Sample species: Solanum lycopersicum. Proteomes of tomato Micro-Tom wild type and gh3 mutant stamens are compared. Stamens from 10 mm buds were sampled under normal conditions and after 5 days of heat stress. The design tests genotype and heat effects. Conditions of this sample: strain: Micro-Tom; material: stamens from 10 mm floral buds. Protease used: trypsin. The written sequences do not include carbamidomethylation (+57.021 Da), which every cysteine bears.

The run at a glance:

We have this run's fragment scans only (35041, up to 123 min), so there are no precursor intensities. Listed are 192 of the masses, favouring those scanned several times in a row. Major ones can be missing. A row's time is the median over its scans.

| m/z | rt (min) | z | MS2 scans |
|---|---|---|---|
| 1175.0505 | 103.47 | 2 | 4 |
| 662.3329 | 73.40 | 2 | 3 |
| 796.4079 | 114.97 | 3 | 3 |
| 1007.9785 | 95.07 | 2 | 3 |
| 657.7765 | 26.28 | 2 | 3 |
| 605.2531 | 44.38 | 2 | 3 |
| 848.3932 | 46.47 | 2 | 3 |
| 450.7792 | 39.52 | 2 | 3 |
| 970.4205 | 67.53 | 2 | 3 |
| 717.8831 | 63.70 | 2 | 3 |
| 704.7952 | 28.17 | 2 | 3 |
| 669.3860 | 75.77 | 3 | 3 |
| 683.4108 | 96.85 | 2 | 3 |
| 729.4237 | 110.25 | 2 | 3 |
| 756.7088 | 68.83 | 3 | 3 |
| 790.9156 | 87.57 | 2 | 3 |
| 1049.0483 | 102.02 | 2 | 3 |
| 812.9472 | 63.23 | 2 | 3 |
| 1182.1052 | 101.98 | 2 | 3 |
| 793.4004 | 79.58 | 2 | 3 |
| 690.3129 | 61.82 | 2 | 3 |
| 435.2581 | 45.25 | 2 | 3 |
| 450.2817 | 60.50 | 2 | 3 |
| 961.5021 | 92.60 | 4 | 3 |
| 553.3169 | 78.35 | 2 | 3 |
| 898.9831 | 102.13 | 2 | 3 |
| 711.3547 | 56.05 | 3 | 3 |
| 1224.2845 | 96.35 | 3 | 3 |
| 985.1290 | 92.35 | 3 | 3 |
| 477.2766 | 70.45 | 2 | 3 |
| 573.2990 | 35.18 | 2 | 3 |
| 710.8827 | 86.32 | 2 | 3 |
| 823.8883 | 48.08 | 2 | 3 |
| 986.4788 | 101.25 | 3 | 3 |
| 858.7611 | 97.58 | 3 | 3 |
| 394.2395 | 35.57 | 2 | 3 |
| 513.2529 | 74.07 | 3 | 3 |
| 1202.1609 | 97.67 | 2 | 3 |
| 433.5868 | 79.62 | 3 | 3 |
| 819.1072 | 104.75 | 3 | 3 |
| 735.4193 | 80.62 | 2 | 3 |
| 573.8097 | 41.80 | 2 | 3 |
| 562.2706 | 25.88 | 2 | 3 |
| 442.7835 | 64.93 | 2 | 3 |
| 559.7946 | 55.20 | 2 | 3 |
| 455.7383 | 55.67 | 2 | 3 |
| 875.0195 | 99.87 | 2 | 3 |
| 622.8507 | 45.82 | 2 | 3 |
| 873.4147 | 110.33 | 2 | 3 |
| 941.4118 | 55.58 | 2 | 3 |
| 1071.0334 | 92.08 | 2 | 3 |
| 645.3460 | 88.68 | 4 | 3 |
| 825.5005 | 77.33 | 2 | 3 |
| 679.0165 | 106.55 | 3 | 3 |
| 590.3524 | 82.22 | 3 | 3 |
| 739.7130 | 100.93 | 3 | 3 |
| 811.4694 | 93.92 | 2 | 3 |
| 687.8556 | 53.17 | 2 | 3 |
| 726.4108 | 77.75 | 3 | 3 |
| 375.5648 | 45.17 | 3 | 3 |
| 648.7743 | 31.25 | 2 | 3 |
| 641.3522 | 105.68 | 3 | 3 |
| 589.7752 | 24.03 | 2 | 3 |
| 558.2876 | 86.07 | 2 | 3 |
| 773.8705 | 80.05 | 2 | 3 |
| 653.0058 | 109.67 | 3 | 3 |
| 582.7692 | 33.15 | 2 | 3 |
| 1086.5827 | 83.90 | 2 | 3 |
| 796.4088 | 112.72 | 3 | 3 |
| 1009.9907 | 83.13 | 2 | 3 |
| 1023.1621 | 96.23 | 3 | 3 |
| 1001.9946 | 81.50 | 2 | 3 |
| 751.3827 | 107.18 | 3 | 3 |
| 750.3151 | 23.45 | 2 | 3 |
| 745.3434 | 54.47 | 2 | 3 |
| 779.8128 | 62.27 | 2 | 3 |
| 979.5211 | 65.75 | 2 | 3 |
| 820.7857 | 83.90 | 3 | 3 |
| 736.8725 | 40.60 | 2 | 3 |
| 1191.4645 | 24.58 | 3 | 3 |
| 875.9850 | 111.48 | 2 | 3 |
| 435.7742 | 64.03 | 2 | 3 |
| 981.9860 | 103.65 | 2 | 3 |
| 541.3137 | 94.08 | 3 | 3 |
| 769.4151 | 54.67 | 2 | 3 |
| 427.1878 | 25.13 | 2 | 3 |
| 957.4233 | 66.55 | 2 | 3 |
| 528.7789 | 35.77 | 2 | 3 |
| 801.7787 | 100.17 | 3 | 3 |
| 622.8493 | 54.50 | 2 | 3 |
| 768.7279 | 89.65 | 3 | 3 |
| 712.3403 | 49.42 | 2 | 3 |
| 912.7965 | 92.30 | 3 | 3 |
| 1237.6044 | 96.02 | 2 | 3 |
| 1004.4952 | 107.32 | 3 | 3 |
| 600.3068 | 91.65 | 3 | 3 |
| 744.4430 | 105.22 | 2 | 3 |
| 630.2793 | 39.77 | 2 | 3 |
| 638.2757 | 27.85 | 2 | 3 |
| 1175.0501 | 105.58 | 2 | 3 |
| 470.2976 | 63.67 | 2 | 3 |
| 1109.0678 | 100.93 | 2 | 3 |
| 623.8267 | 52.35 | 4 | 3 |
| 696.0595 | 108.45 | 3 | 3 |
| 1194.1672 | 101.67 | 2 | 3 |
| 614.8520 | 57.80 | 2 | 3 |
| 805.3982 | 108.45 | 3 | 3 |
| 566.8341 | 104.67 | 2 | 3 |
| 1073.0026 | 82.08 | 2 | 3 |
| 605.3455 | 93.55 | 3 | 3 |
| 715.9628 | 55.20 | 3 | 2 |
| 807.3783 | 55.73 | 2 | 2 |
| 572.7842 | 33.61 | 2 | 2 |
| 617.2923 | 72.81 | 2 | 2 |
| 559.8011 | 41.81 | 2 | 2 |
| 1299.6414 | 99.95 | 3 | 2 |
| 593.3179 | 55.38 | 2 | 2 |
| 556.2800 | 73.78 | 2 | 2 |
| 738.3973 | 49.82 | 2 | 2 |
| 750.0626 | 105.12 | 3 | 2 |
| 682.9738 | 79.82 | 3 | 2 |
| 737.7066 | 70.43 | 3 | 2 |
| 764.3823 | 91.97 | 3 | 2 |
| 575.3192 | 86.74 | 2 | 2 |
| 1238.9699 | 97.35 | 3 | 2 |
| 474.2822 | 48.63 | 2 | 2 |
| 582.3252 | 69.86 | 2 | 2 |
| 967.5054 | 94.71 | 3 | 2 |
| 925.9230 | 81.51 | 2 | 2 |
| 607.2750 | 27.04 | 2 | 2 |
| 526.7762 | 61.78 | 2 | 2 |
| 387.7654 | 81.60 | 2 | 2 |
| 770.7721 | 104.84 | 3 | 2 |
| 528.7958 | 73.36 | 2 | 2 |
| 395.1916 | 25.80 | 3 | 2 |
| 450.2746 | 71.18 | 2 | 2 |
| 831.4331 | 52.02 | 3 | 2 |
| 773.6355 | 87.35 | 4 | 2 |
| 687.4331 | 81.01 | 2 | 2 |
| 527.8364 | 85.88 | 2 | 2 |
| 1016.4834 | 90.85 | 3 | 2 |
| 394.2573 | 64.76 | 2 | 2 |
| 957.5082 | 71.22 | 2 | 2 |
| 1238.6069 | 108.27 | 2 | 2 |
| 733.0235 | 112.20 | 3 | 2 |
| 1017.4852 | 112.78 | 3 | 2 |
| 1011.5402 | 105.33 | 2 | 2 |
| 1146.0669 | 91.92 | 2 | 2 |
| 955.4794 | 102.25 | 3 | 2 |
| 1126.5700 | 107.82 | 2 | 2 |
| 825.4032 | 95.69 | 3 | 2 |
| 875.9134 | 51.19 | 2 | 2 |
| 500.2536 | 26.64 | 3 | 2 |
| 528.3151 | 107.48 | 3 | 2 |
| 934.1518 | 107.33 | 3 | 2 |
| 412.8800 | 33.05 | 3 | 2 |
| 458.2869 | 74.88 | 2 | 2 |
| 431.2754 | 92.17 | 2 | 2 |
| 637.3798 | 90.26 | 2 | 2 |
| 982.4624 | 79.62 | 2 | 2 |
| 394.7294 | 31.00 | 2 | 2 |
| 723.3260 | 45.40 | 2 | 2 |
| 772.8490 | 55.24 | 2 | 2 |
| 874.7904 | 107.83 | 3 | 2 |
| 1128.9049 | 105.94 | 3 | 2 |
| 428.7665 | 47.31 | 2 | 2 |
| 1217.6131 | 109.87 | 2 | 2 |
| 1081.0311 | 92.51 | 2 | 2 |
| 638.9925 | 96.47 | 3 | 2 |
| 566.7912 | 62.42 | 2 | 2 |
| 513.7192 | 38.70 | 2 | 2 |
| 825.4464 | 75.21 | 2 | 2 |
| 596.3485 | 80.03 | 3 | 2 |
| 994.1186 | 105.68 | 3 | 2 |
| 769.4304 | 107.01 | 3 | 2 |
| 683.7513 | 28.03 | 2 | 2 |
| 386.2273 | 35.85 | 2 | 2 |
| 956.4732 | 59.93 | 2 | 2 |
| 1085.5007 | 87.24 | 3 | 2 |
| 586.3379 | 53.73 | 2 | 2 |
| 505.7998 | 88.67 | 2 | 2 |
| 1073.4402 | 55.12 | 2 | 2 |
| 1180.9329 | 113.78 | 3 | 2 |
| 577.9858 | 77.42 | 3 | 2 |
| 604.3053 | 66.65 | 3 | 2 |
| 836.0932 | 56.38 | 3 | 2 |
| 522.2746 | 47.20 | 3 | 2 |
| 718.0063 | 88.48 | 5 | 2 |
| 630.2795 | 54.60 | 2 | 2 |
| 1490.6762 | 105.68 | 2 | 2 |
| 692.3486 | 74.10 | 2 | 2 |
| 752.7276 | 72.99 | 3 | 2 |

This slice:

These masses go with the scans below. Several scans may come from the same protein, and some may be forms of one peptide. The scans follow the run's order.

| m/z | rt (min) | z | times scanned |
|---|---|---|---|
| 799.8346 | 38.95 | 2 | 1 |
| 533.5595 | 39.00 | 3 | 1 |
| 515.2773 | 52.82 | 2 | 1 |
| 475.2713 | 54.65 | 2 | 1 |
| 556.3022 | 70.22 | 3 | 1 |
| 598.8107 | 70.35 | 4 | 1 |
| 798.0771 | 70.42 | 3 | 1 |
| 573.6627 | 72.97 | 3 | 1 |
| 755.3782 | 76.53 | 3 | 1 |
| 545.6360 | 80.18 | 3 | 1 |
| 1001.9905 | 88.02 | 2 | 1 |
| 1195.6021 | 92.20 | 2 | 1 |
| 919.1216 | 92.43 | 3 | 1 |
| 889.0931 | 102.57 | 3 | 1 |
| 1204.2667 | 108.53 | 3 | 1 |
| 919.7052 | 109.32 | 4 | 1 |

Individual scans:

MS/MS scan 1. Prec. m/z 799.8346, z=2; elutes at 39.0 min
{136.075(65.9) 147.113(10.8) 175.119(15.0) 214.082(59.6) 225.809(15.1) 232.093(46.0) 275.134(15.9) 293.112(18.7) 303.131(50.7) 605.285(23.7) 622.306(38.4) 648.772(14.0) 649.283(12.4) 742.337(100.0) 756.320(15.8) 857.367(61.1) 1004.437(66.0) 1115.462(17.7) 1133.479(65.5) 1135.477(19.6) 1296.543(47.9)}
First choice: SSGAYEFDHNNMAR (0.99)
Source protein: Peptidase M1 alanyl aminopeptidase C-terminal domain-containing protein (A0A3Q7HW79)
Explained peaks: 175.119 is y1; 605.285 is y5; 742.337 is y6; 857.367 is y7; 1004.437 is y8; 1133.479 is y9; 1296.543 is y10; 648.772 is y10^2; 756.320 is y13^2; 232.093 is b3; 303.131 is b4; 1115.462 is y9-18; 214.082 is b3-18; 275.134 is a4; 293.112 is int. YE; 136.075 is immonium Y

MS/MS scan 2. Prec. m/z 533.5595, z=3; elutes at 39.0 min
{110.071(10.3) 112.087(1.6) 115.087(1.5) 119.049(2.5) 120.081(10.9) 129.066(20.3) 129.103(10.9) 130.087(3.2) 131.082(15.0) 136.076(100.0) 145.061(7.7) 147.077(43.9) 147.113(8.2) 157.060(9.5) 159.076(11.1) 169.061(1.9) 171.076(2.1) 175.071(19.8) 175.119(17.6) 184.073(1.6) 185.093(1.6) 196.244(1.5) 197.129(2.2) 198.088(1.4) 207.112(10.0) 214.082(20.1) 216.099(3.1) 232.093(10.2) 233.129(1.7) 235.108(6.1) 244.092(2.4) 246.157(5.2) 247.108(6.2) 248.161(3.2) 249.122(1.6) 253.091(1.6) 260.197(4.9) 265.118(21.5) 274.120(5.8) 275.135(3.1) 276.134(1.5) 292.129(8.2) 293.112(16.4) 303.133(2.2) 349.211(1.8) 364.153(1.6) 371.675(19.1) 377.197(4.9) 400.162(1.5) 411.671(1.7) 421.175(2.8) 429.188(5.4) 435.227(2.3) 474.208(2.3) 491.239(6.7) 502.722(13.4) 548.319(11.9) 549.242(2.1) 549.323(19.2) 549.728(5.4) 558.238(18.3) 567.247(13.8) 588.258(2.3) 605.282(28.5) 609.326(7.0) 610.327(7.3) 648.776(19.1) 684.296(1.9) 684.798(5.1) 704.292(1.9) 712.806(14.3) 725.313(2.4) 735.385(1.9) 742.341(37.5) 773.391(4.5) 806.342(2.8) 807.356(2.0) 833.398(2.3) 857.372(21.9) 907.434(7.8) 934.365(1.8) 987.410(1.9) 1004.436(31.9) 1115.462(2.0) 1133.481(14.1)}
The same neutral mass as scan 1, in a different charge state and at about the same time. Shared peaks include that scan's b4, y1, y5, y6, y7, y8, y9 and y10^2.
First choice: SSGAYEFDHNNMAR (0.99)
Source protein: Peptidase M1 alanyl aminopeptidase C-terminal domain-containing protein (A0A3Q7HW79)
Explained peaks: 175.119 is y1; 246.157 is y2; 377.197 is y3; 491.239 is y4; 605.282 is y5; 742.341 is y6; 371.675 is y6^2; 857.372 is y7; 429.188 is y7^2; 1004.436 is y8; 502.722 is y8^2; 1133.481 is y9; 567.247 is y9^2; 648.776 is y10^2; 684.296 is y11^2; 712.806 is y12^2; 175.071 is b2; 232.093 is b3; 303.133 is b4; 588.258 is y5-17; 725.313 is y6-17; 987.410 is y8-17; 1115.462 is y9-18; 558.238 is y9-18^2; 704.292 is y12-17^2; 157.060 is b2-18; 214.082 is b3-18; 147.077 is a2; 275.135 is a4; 129.066 is int. GA; 145.061 is int. SG; 198.088 is int. SGA-18; 207.112 is int. AY-28; 216.099 is int. SGA; 235.108 is int. AY; 253.091 is int. DH; 265.118 is int. YE-28; 292.129 is int. GAY; 293.112 is int. YE; 364.153 is int. AYE; 400.162 is int. FDH; 421.175 is int. GAYE; 110.071 is immonium H; 112.087 is immonium R-17; 120.081 is immonium F; 136.076 is immonium Y

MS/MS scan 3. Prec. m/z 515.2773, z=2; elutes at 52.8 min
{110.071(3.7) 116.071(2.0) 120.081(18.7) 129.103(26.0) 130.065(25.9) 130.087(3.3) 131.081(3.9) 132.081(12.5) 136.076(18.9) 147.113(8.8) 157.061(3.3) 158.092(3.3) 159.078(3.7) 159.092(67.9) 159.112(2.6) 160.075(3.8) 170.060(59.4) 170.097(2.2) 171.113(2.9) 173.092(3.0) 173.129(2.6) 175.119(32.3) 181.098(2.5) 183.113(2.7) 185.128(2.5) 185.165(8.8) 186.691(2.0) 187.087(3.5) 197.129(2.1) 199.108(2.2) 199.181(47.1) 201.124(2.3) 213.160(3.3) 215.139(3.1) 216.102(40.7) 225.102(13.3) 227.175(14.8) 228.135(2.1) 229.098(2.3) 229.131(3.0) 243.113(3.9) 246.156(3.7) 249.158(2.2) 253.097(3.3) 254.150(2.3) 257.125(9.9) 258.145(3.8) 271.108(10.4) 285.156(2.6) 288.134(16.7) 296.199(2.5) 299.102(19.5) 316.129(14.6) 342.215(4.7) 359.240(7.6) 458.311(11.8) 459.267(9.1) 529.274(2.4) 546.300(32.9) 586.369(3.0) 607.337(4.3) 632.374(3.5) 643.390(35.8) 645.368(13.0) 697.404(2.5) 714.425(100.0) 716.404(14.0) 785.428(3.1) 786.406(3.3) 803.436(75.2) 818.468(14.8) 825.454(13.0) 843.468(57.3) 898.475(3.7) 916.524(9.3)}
First choice: WEAGQVLAR (0.99)
Source protein: Peptidase M1 alanyl aminopeptidase C-terminal domain-containing protein (A0A3Q7HW79)
Explained peaks: 175.119 is y1; 246.156 is y2; 359.240 is y3; 458.311 is y4; 586.369 is y5; 643.390 is y6; 714.425 is y7; 843.468 is y8; 316.129 is b2; 158.092 is y1-17; 229.131 is y2-17; 342.215 is y3-17; 697.404 is y7-17; 825.454 is y8-18; 288.134 is a2; 257.125 is int. AGQ; 285.156 is int. GQV; 159.092 is immonium W

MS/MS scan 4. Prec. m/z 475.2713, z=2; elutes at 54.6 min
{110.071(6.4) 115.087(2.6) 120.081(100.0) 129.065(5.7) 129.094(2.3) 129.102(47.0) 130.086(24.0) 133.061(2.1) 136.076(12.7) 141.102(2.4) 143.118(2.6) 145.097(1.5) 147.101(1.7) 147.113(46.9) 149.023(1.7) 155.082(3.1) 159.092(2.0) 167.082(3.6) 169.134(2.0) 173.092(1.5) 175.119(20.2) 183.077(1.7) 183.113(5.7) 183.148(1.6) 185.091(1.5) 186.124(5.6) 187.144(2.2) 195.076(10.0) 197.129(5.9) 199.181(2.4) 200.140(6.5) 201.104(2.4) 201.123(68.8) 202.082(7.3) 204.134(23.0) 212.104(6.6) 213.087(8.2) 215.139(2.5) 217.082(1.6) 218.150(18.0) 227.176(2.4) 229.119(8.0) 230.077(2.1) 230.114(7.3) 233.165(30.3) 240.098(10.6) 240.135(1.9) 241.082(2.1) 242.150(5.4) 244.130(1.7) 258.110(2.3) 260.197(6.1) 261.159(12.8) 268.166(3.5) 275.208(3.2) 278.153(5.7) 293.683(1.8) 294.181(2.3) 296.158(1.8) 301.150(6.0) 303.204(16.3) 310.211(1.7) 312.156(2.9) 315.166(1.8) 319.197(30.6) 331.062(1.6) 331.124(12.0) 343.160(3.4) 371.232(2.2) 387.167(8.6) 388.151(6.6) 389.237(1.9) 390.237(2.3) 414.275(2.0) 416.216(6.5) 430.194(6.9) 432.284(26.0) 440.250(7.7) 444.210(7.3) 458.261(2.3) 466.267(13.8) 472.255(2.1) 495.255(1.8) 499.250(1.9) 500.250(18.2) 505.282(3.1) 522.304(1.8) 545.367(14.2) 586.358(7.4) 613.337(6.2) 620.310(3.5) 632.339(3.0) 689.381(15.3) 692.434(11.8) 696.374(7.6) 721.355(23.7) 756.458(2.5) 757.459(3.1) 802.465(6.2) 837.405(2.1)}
First choice: QEFLITAK (0.99)
Source protein: Peptidase M1 alanyl aminopeptidase C-terminal domain-containing protein (A0A3Q7HW79)
Explained peaks: 147.113 is y1; 218.150 is y2; 319.197 is y3; 432.284 is y4; 545.367 is y5; 692.434 is y6; 258.110 is b2; 129.102 is y1-18; 130.086 is y1-17; 200.140 is y2-18; 201.123 is y2-17; 414.275 is y4-18; 240.098 is b2-18; 241.082 is b2-17; 387.167 is b3-18; 388.151 is b3-17; 500.250 is b4-18; 613.337 is b5-18; 230.114 is a2; 466.267 is precursor-18^2; 145.097 is int. TA-28; 155.082 is int. TA-18; 173.092 is int. TA; 187.144 is int. IT-28; 197.129 is int. IT-18; 199.181 is int. LI-28; 215.139 is int. IT; 227.176 is int. LI; 233.165 is int. FL-28; 261.159 is int. FL; 120.081 is immonium F

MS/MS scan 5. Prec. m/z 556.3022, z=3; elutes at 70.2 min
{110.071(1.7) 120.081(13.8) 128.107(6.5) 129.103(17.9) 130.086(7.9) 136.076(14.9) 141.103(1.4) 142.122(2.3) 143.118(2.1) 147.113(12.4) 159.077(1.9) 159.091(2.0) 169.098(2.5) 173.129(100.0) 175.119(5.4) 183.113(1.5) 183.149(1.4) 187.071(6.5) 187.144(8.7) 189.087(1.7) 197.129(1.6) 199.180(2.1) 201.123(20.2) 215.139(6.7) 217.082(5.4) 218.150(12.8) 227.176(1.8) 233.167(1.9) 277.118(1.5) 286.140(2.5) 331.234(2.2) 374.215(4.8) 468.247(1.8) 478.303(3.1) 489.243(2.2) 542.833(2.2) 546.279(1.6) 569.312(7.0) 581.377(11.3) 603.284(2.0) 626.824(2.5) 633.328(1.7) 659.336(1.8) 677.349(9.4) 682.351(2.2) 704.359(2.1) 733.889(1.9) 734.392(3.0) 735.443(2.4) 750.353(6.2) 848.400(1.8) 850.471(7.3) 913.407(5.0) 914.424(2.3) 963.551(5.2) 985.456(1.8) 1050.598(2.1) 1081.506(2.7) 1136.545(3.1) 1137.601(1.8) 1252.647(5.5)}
First choice: SILTDSSLDKEFIAK (0.99)
Source protein: Peptidase M1 alanyl aminopeptidase C-terminal domain-containing protein (A0A3Q7HW79)
Explained peaks: 147.113 is y1; 218.150 is y2; 331.234 is y3; 478.303 is y4; 735.443 is y6; 850.471 is y7; 963.551 is y8; 569.312 is y10^2; 1252.647 is y11; 626.824 is y11^2; 677.349 is y12^2; 733.889 is y13^2; 201.123 is b2; 129.103 is y1-18; 130.086 is y1-17; 183.113 is b2-18; 173.129 is a2; 187.144 is int. LT-28; 189.087 is int. TD-28; 197.129 is int. LT-18; 199.180 is int. IL-28; 215.139 is int. LT; 217.082 is int. TD; 227.176 is int. IL; 277.118 is int. EF; 120.081 is immonium F; 734.392 is y13^2+i

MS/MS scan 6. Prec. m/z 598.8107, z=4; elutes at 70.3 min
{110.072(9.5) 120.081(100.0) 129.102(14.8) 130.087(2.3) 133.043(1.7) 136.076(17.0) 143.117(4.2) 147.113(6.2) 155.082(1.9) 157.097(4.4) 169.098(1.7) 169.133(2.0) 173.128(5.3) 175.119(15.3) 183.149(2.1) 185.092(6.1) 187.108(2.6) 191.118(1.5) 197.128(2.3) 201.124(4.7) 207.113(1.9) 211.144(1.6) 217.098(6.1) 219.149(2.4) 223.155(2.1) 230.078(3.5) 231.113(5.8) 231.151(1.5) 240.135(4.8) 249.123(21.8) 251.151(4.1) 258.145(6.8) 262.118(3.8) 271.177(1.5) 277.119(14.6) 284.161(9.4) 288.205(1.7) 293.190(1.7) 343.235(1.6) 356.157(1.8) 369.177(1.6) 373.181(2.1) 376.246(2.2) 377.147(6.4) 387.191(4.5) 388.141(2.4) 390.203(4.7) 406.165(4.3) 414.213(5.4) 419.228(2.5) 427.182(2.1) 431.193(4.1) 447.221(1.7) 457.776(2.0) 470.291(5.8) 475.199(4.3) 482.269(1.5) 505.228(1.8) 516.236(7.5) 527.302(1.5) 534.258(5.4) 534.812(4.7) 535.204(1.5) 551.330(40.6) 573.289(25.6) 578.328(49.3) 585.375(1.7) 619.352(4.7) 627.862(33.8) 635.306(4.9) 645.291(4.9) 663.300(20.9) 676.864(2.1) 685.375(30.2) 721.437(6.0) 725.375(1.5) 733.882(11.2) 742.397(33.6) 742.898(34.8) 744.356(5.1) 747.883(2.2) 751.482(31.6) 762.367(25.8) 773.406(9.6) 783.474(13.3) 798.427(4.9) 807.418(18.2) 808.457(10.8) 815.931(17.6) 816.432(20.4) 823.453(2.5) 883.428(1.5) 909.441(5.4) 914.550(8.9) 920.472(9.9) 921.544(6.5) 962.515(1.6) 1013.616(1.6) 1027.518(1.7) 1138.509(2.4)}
First choice: KEEEFVFNDVSERPTPSILR (0.99)
Source protein: Peptidase M1 alanyl aminopeptidase C-terminal domain-containing protein (A0A3Q7HW79)
Explained peaks: 175.119 is y1; 288.205 is y2; 585.375 is y5; 293.190 is y5^2; 783.474 is y7; 470.291 is y8^2; 534.812 is y9^2; 578.328 is y10^2; 627.862 is y11^2; 685.375 is y12^2; 742.397 is y13^2; 815.931 is y14^2; 258.145 is b2; 387.191 is b3; 516.236 is b4; 663.300 is b5; 762.367 is b6; 909.441 is b7; 1138.509 is b9; 271.177 is y2-17; 619.352 is y11-17^2; 676.864 is y12-17^2; 733.882 is y13-17^2; 807.418 is y14-17^2; 240.135 is b2-18; 369.177 is b3-18; 185.092 is b3-18^2; 645.291 is b5-18; 744.356 is b6-18; 635.306 is a5; 169.098 is int. VS-18; 173.128 is int. SI-28; 187.108 is int. VS; 201.124 is int. SI; 230.078 is int. ND; 249.123 is int. EF-28; 262.118 is int. FN; 277.119 is int. EF; 373.181 is int. SER; 377.147 is int. FND; 406.165 is int. EEF; 505.228 is int. EEFV; 535.204 is int. EEEF; 120.081 is immonium F; 742.898 is y13^2+i; 816.432 is y14^2+i

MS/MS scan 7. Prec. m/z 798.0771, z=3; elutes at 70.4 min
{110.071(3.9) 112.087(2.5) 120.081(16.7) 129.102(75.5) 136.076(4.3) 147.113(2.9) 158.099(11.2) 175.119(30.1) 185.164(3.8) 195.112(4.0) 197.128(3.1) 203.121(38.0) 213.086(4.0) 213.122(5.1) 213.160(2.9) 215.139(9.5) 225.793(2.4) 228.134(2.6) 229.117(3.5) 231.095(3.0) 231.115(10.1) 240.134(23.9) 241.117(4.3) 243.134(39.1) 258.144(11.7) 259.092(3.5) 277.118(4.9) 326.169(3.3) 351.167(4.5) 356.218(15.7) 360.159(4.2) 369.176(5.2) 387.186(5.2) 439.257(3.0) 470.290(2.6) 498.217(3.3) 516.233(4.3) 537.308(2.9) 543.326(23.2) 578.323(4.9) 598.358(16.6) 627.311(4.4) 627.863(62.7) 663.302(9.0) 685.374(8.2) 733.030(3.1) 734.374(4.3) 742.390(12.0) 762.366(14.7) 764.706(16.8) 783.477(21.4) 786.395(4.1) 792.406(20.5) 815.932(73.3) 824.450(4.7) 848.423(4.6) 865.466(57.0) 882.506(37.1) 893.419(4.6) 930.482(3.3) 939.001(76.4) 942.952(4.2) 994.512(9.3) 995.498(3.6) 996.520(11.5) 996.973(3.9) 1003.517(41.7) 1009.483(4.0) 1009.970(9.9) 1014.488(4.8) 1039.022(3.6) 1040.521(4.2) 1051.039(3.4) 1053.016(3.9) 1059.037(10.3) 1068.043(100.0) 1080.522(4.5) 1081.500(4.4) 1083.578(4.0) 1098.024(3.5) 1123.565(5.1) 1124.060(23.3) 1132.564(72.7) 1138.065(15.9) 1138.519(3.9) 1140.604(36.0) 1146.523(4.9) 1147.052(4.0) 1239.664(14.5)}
Same neutral mass as scan 6, in a different charge state and at about the same time. Recurring here: that scan's y1, y7, y8^2, y10^2, y11^2, y12^2, y13^2 and y14^2.
First choice: KEEEFVFNDVSERPTPSILR (0.99)
Source protein: Peptidase M1 alanyl aminopeptidase C-terminal domain-containing protein (A0A3Q7HW79)
Explained peaks: 175.119 is y1; 783.477 is y7; 470.290 is y8^2; 578.323 is y10^2; 627.863 is y11^2; 685.374 is y12^2; 742.390 is y13^2; 815.932 is y14^2; 865.466 is y15^2; 939.001 is y16^2; 1003.517 is y17^2; 1068.043 is y18^2; 1132.564 is y19^2; 258.144 is b2; 387.186 is b3; 516.233 is b4; 663.302 is b5; 762.366 is b6; 1138.519 is b9; 1053.016 is b18^2; 930.482 is y16-17^2; 994.512 is y17-18^2; 1059.037 is y18-18^2; 1123.565 is y19-18^2; 1124.060 is y19-17^2; 240.134 is b2-18; 241.117 is b2-17; 369.176 is b3-18; 498.217 is b4-18; 734.374 is a6; 792.406 is precursor-17^3; 259.092 is int. EE; 277.118 is int. EF; 112.087 is immonium R-17; 120.081 is immonium F
Likely co-fragmented peptide: MVEFVDEWGEKSEPEPGPVTK [z=3] - 147.113 is y1; 231.115 is b2; 360.159 is b3; 598.358 is y6; 824.450 is y8; 1040.521 is y10

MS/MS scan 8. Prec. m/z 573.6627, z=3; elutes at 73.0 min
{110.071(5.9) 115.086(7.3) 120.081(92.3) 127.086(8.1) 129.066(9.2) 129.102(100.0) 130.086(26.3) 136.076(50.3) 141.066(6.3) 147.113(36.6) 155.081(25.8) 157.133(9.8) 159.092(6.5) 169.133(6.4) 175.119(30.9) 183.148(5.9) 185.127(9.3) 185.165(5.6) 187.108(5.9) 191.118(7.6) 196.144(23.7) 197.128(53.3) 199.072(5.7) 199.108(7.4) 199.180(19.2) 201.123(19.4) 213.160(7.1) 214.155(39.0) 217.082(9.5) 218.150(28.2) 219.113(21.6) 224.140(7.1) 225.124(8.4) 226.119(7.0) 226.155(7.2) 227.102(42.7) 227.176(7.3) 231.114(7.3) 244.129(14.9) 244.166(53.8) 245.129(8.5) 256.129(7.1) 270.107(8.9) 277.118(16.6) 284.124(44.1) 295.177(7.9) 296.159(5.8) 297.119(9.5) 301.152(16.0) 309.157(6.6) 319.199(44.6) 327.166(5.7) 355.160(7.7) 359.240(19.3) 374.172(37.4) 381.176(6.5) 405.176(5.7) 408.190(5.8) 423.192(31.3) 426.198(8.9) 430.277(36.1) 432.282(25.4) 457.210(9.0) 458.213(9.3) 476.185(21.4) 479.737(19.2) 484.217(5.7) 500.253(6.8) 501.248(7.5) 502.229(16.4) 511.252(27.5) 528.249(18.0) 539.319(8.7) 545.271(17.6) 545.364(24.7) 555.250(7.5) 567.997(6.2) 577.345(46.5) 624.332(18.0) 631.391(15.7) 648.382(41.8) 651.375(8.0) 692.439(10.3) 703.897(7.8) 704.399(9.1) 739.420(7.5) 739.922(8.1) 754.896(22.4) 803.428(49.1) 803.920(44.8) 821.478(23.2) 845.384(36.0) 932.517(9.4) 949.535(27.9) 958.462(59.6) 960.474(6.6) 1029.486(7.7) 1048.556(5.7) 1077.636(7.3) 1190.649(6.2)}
Relative to scan 4, this peptide measures about 769.44 Da heavier. The peaks in common include scan 4's y1, y2, y3, y4, y5 and y6.
First choice: QLASELKQEFLITAK (0.99)
Source protein: Peptidase M1 alanyl aminopeptidase C-terminal domain-containing protein (A0A3Q7HW79)
Explained peaks: 147.113 is y1; 218.150 is y2; 319.199 is y3; 432.282 is y4; 545.364 is y5; 692.439 is y6; 821.478 is y7; 949.535 is y8; 1077.636 is y9; 539.319 is y9^2; 703.897 is y12^2; 739.420 is y13^2; 129.102 is y1-18; 130.086 is y1-17; 201.123 is y2-17; 932.517 is y8-17; 651.375 is y11-18^2; 224.140 is b2-18; 225.124 is b2-17; 295.177 is b3-18; 296.159 is b3-17; 511.252 is b5-18; 624.332 is b6-18; 214.155 is a2; 405.176 is int. QEF; 120.081 is immonium F; 704.399 is y12^2+i; 739.922 is y13^2+i

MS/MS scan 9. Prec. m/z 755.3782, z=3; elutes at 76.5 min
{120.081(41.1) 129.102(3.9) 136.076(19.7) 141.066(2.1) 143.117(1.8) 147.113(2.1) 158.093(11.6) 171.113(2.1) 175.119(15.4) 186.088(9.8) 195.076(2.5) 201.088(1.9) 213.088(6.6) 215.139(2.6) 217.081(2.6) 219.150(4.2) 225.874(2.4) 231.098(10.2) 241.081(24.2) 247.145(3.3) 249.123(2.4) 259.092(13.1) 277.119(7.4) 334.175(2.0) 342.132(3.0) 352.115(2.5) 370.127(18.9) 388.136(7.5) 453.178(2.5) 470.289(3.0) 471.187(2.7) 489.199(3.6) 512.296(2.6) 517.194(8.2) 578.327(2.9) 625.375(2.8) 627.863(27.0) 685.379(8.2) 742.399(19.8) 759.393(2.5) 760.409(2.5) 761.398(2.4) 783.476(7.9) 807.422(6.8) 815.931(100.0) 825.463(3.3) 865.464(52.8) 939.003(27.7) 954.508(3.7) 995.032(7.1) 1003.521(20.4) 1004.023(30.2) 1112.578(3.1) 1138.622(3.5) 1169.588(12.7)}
Compared with scan 7, this peptide measures about 128.10 Da lighter. Shared peaks include that scan's y10^2, y11^2, y12^2, y13^2, y14^2, y15^2, y16^2 and y17^2. Moved by the same mass: that scan's b3 to 259.092 (b2 here), b4 to 388.136 (b3 here).
First choice: EEEFVFNDVSERPTPSILR (0.99)
Source protein: Peptidase M1 alanyl aminopeptidase C-terminal domain-containing protein (A0A3Q7HW79)
Explained peaks: 175.119 is y1; 783.476 is y7; 470.289 is y8^2; 578.327 is y10^2; 627.863 is y11^2; 685.379 is y12^2; 742.399 is y13^2; 815.931 is y14^2; 865.464 is y15^2; 939.003 is y16^2; 1003.521 is y17^2; 259.092 is b2; 388.136 is b3; 158.093 is y1-17; 1138.622 is y10-17; 807.422 is y14-17^2; 241.081 is b2-18; 370.127 is b3-18; 517.194 is b4-18; 231.098 is a2; 217.081 is int. SE; 219.150 is int. FV-28; 247.145 is int. FV; 249.123 is int. EF-28; 277.119 is int. EF; 120.081 is immonium F; 1004.023 is y17^2+i

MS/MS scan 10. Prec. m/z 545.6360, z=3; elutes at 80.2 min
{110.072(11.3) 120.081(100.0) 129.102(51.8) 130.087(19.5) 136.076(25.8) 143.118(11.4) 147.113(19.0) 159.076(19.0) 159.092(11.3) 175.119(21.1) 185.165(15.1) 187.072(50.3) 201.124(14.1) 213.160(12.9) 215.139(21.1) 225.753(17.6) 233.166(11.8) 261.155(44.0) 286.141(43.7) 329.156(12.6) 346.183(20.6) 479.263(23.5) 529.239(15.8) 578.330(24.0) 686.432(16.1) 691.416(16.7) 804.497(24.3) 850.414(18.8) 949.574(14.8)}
First choice: KLMLSLVADFQQNK (0.90)
Source protein: Peptidase M1 alanyl aminopeptidase C-terminal domain-containing protein (A0A3Q7HW79)
Explained peaks: 147.113 is y1; 261.155 is y2; 850.414 is y7; 686.432 is b6; 129.102 is y1-18; 130.087 is y1-17; 286.141 is int. VAD; 120.081 is immonium F

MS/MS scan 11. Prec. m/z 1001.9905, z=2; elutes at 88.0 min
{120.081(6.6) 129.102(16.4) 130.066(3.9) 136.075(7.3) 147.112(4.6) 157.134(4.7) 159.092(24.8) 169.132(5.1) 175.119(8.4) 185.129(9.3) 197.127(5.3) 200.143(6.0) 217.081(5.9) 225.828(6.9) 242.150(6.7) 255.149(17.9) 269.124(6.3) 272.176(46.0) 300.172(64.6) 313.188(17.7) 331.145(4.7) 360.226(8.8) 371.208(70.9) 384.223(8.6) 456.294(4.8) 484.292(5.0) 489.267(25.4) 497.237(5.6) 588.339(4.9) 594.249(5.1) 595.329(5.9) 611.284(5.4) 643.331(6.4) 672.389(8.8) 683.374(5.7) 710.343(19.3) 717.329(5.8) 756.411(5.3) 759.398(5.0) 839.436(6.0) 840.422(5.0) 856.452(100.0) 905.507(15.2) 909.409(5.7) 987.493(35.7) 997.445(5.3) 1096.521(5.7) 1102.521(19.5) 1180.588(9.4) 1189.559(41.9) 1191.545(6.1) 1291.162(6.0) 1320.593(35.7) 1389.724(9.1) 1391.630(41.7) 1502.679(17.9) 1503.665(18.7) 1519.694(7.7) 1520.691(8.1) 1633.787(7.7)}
First choice: WLALQAMSDMPGNVENVK (0.99)
Source protein: Peptidase M1 alanyl aminopeptidase C-terminal domain-containing protein (A0A3Q7HW79)
Explained peaks: 147.112 is y1; 360.226 is y3; 489.267 is y4; 588.339 is y5; 759.398 is y7; 856.452 is y8; 987.493 is y9; 1102.521 is y10; 1189.559 is y11; 1320.593 is y12; 1391.630 is y13; 1519.694 is y14; 300.172 is b2; 371.208 is b3; 484.292 is b4; 129.102 is y1-18; 595.329 is b5-17; 272.176 is a2; 456.294 is a4; 157.134 is int. LA-28; 185.129 is int. LA; 242.150 is int. LQ; 269.124 is int. PGN; 313.188 is int. ALQ; 331.145 is int. QAM; 384.223 is int. ALQA; 497.237 is int. PGNVE; 159.092 is immonium W; 1520.691 is y14+i

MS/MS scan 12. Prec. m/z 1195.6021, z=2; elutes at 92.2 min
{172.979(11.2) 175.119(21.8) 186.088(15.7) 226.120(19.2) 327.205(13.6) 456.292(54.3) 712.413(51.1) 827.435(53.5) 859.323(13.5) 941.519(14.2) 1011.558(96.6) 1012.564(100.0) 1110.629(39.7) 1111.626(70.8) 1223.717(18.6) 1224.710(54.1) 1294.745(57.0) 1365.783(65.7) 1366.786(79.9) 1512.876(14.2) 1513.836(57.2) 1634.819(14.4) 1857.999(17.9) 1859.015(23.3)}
First choice: NATNMTDQFAALVAIDQQPAIR as its M+2 isotope (0.75); else NATNMTDQ(deam)FAALVAIDQQPAIR as its M+1 isotope (0.10); else NATN(deam)MTDQFAALVAIDQQPAIR as its M+1 isotope (0.10)
The extra dalton could be deamidation or an isotope peak.
Source protein: Peptidase M1 alanyl aminopeptidase C-terminal domain-containing protein (A0A3Q7HW79)
Explained peaks (top candidate): 175.119 is y1; 456.292 is y4; 712.413 is y6; 827.435 is y7; 1011.558 is y9; 1110.629 is y10; 1223.717 is y11; 1294.745 is y12; 1365.783 is y13; 1512.876 is y14; 186.088 is b2; 859.323 is b8-17; 226.120 is int. QP; 1012.564 is y9+i; 1111.626 is y10+i; 1224.710 is y11+i; 1366.786 is y13+i

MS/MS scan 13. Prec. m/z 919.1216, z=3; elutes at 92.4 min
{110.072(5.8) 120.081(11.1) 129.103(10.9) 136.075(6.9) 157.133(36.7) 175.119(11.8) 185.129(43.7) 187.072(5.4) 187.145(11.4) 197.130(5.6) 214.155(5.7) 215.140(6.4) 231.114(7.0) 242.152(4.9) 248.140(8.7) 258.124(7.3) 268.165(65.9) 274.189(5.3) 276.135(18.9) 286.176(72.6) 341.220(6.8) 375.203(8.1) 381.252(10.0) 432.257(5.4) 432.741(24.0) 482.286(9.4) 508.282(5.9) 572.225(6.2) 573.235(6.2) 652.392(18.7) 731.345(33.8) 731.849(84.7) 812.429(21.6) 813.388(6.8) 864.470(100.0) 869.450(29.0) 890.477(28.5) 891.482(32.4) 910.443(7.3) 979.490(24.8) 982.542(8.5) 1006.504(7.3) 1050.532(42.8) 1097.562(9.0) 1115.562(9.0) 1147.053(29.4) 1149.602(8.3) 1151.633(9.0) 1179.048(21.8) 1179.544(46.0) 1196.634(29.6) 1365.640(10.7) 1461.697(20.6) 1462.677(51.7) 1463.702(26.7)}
First choice: AITLPGIGEIMDM(ox)M(ox)TVADPDAVHAVR (0.30); else AITLPGIGEIM(ox)DMM(ox)TVADPDAVHAVR (0.30); else AITLPGIGEIM(ox)DM(ox)MTVADPDAVHAVR (0.30)
Same sequence; the site is what is uncertain.
Source protein: Peptidase M1 alanyl aminopeptidase C-terminal domain-containing protein (A0A3Q7HW79)
Explained peaks (top candidate): 175.119 is y1; 274.189 is y2; 482.286 is y4; 652.392 is y6; 864.470 is y8; 432.741 is y8^2; 979.490 is y9; 1050.532 is y10; 1149.602 is y11; 1179.048 is y22^2; 185.129 is b2; 286.176 is b3; 375.203 is y7-18^2; 1147.053 is y22-64^2; 268.165 is b3-18; 381.252 is b4-18; 157.133 is a2; 187.072 is int. GE; 187.145 is int. IT-28; 197.130 is int. IT-18; 215.140 is int. IT; 110.072 is immonium H; 1179.544 is y22^2+i

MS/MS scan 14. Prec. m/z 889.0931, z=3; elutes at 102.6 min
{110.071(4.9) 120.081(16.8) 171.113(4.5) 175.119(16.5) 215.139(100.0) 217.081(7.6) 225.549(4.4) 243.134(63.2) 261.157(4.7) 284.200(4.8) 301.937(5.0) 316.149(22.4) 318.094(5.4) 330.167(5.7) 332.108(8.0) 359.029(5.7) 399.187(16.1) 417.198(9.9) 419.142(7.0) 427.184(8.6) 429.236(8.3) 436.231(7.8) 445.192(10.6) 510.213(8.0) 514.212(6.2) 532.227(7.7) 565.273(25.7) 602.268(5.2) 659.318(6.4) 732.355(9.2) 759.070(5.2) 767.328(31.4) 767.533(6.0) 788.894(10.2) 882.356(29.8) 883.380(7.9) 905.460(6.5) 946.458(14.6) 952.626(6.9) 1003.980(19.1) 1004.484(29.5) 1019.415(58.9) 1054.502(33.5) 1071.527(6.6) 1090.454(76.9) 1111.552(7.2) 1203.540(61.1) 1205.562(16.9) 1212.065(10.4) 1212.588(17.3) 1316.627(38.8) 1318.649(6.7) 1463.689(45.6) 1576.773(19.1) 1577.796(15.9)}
First choice: LESDLTDSDLLFLLAHDSDEFNR (0.99)
Source protein: Peptidase M1 alanyl aminopeptidase C-terminal domain-containing protein (A0A3Q7HW79)
Explained peaks: 175.119 is y1; 436.231 is y3; 565.273 is y4; 767.328 is y6; 882.356 is y7; 1019.415 is y8; 510.213 is y8^2; 1090.454 is y9; 1203.540 is y10; 602.268 is y10^2; 1316.627 is y11; 1463.689 is y12; 732.355 is y12^2; 1576.773 is y13; 788.894 is y13^2; 946.458 is y16^2; 1003.980 is y17^2; 1054.502 is y18^2; 1212.065 is y21^2; 243.134 is b2; 330.167 is b3; 445.192 is b4; 659.318 is b6; 427.184 is b4-18; 215.139 is a2; 417.198 is a4; 217.081 is int. ES; 261.157 is int. LF; 316.149 is int. SDL; 318.094 is int. DSD; 332.108 is int. ESD; 419.142 is int. TDSD; 429.236 is int. SDLL; 110.071 is immonium H; 120.081 is immonium F; 1004.484 is y17^2+i

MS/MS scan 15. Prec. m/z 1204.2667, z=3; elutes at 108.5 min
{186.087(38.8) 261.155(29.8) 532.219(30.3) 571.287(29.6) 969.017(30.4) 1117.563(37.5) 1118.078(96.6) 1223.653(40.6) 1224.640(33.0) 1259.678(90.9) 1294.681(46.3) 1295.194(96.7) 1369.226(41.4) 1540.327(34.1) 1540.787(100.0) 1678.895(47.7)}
First choice: NATNMTDQFAALVAIDQQPAIREEILADFYNK (0.90)
Source protein: Peptidase M1 alanyl aminopeptidase C-terminal domain-containing protein (A0A3Q7HW79)
Explained peaks: 261.155 is y2; 571.287 is y4; 1678.895 is y14; 1223.653 is y21^2; 1294.681 is y23^2; 186.087 is b2; 532.219 is b5; 1295.194 is y23^2+i

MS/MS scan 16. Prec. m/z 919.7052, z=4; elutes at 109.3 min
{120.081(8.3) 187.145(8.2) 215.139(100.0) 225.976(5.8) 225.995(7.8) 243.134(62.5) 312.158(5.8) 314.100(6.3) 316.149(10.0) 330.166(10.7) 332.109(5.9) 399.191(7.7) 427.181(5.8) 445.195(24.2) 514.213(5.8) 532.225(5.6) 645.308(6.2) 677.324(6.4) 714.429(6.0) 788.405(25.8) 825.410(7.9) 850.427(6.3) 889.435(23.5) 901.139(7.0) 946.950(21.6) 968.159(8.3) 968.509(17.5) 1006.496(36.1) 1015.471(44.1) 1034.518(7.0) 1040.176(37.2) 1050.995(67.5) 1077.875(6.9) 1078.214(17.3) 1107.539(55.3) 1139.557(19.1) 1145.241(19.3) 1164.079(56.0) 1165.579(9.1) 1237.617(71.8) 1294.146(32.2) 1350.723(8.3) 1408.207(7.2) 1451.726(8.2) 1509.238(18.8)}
Relative to scan 14, this peptide measures about 1010.53 Da heavier. Shared peaks include scan 14's b2, b3 and b4. Moved by the same mass, divided by the ion's charge: scan 14's y8^2 to 1015.471 (y17^2 here), y10^2 to 1107.539 (y19^2 here), y12^2 to 1237.617 (y21^2 here), y13^2 to 1294.146 (y22^2 here), y16^2 to 1451.726 (y25^2 here).
First choice: LESDLTDSDLLFLLAHDSDEFNRWEAGQVLAR (0.99)
Source protein: Peptidase M1 alanyl aminopeptidase C-terminal domain-containing protein (A0A3Q7HW79)
Explained peaks: 714.429 is y7; 788.405 is y13^2; 889.435 is y15^2; 946.950 is y16^2; 1015.471 is y17^2; 677.324 is y17^3; 1107.539 is y19^2; 1164.079 is y20^2; 1237.617 is y21^2; 825.410 is y21^3; 1294.146 is y22^2; 1408.207 is y24^2; 1451.726 is y25^2; 968.159 is y25^3; 1509.238 is y26^2; 1006.496 is y26^3; 1040.176 is y27^3; 1077.875 is y28^3; 1145.241 is y30^3; 243.134 is b2; 330.166 is b3; 445.195 is b4; 1050.995 is b19^2; 312.158 is b3-18; 427.181 is b4-18; 215.139 is a2; 314.100 is int. ESD-18; 316.149 is int. SDL; 332.109 is int. ESD; 120.081 is immonium F; 1078.214 is y28^3+i

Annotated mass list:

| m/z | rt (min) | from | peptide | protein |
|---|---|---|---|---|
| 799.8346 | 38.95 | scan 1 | SSGAYEFDHNNMAR | Peptidase M1 alanyl aminopeptidase C-terminal domain-containing protein (A0A3Q7HW79) |
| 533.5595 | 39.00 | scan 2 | SSGAYEFDHNNMAR | Peptidase M1 alanyl aminopeptidase C-terminal domain-containing protein (A0A3Q7HW79) |
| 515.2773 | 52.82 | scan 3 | WEAGQVLAR | Peptidase M1 alanyl aminopeptidase C-terminal domain-containing protein (A0A3Q7HW79) |
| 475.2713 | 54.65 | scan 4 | QEFLITAK | Peptidase M1 alanyl aminopeptidase C-terminal domain-containing protein (A0A3Q7HW79) |
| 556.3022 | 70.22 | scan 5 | SILTDSSLDKEFIAK | Peptidase M1 alanyl aminopeptidase C-terminal domain-containing protein (A0A3Q7HW79) |
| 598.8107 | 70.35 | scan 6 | KEEEFVFNDVSERPTPSILR | Peptidase M1 alanyl aminopeptidase C-terminal domain-containing protein (A0A3Q7HW79) |
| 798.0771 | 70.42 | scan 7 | KEEEFVFNDVSERPTPSILR | Peptidase M1 alanyl aminopeptidase C-terminal domain-containing protein (A0A3Q7HW79) |
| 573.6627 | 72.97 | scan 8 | QLASELKQEFLITAK | Peptidase M1 alanyl aminopeptidase C-terminal domain-containing protein (A0A3Q7HW79) |
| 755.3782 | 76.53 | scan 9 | EEEFVFNDVSERPTPSILR | Peptidase M1 alanyl aminopeptidase C-terminal domain-containing protein (A0A3Q7HW79) |
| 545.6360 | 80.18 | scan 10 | KLMLSLVADFQQNK | Peptidase M1 alanyl aminopeptidase C-terminal domain-containing protein (A0A3Q7HW79) |
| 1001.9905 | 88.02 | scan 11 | WLALQAMSDMPGNVENVK | Peptidase M1 alanyl aminopeptidase C-terminal domain-containing protein (A0A3Q7HW79) |
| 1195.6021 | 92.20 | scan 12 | NATNMTDQFAALVAIDQQPAIR as its M+2 isotope (uncertain) | Peptidase M1 alanyl aminopeptidase C-terminal domain-containing protein (A0A3Q7HW79) |
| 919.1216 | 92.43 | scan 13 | AITLPGIGEIMDM(ox)M(ox)TVADPDAVHAVR (site uncertain) | Peptidase M1 alanyl aminopeptidase C-terminal domain-containing protein (A0A3Q7HW79) |
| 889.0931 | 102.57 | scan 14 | LESDLTDSDLLFLLAHDSDEFNR | Peptidase M1 alanyl aminopeptidase C-terminal domain-containing protein (A0A3Q7HW79) |
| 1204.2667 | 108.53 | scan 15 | NATNMTDQFAALVAIDQQPAIREEILADFYNK | Peptidase M1 alanyl aminopeptidase C-terminal domain-containing protein (A0A3Q7HW79) |
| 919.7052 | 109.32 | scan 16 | LESDLTDSDLLFLLAHDSDEFNRWEAGQVLAR | Peptidase M1 alanyl aminopeptidase C-terminal domain-containing protein (A0A3Q7HW79) |

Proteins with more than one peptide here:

- Scans 1, 2, 3, 4, 5, 6, 7, 8, 9, 10, 11, 12, 13, 14, 15 and 16: 14 peptides of Peptidase M1 alanyl aminopeptidase C-terminal domain-containing protein (A0A3Q7HW79). These scans cover residues 139-158, 166-211, 225-265, 271-285, 289-302, 331-362 and 373-390 of its 494 residues.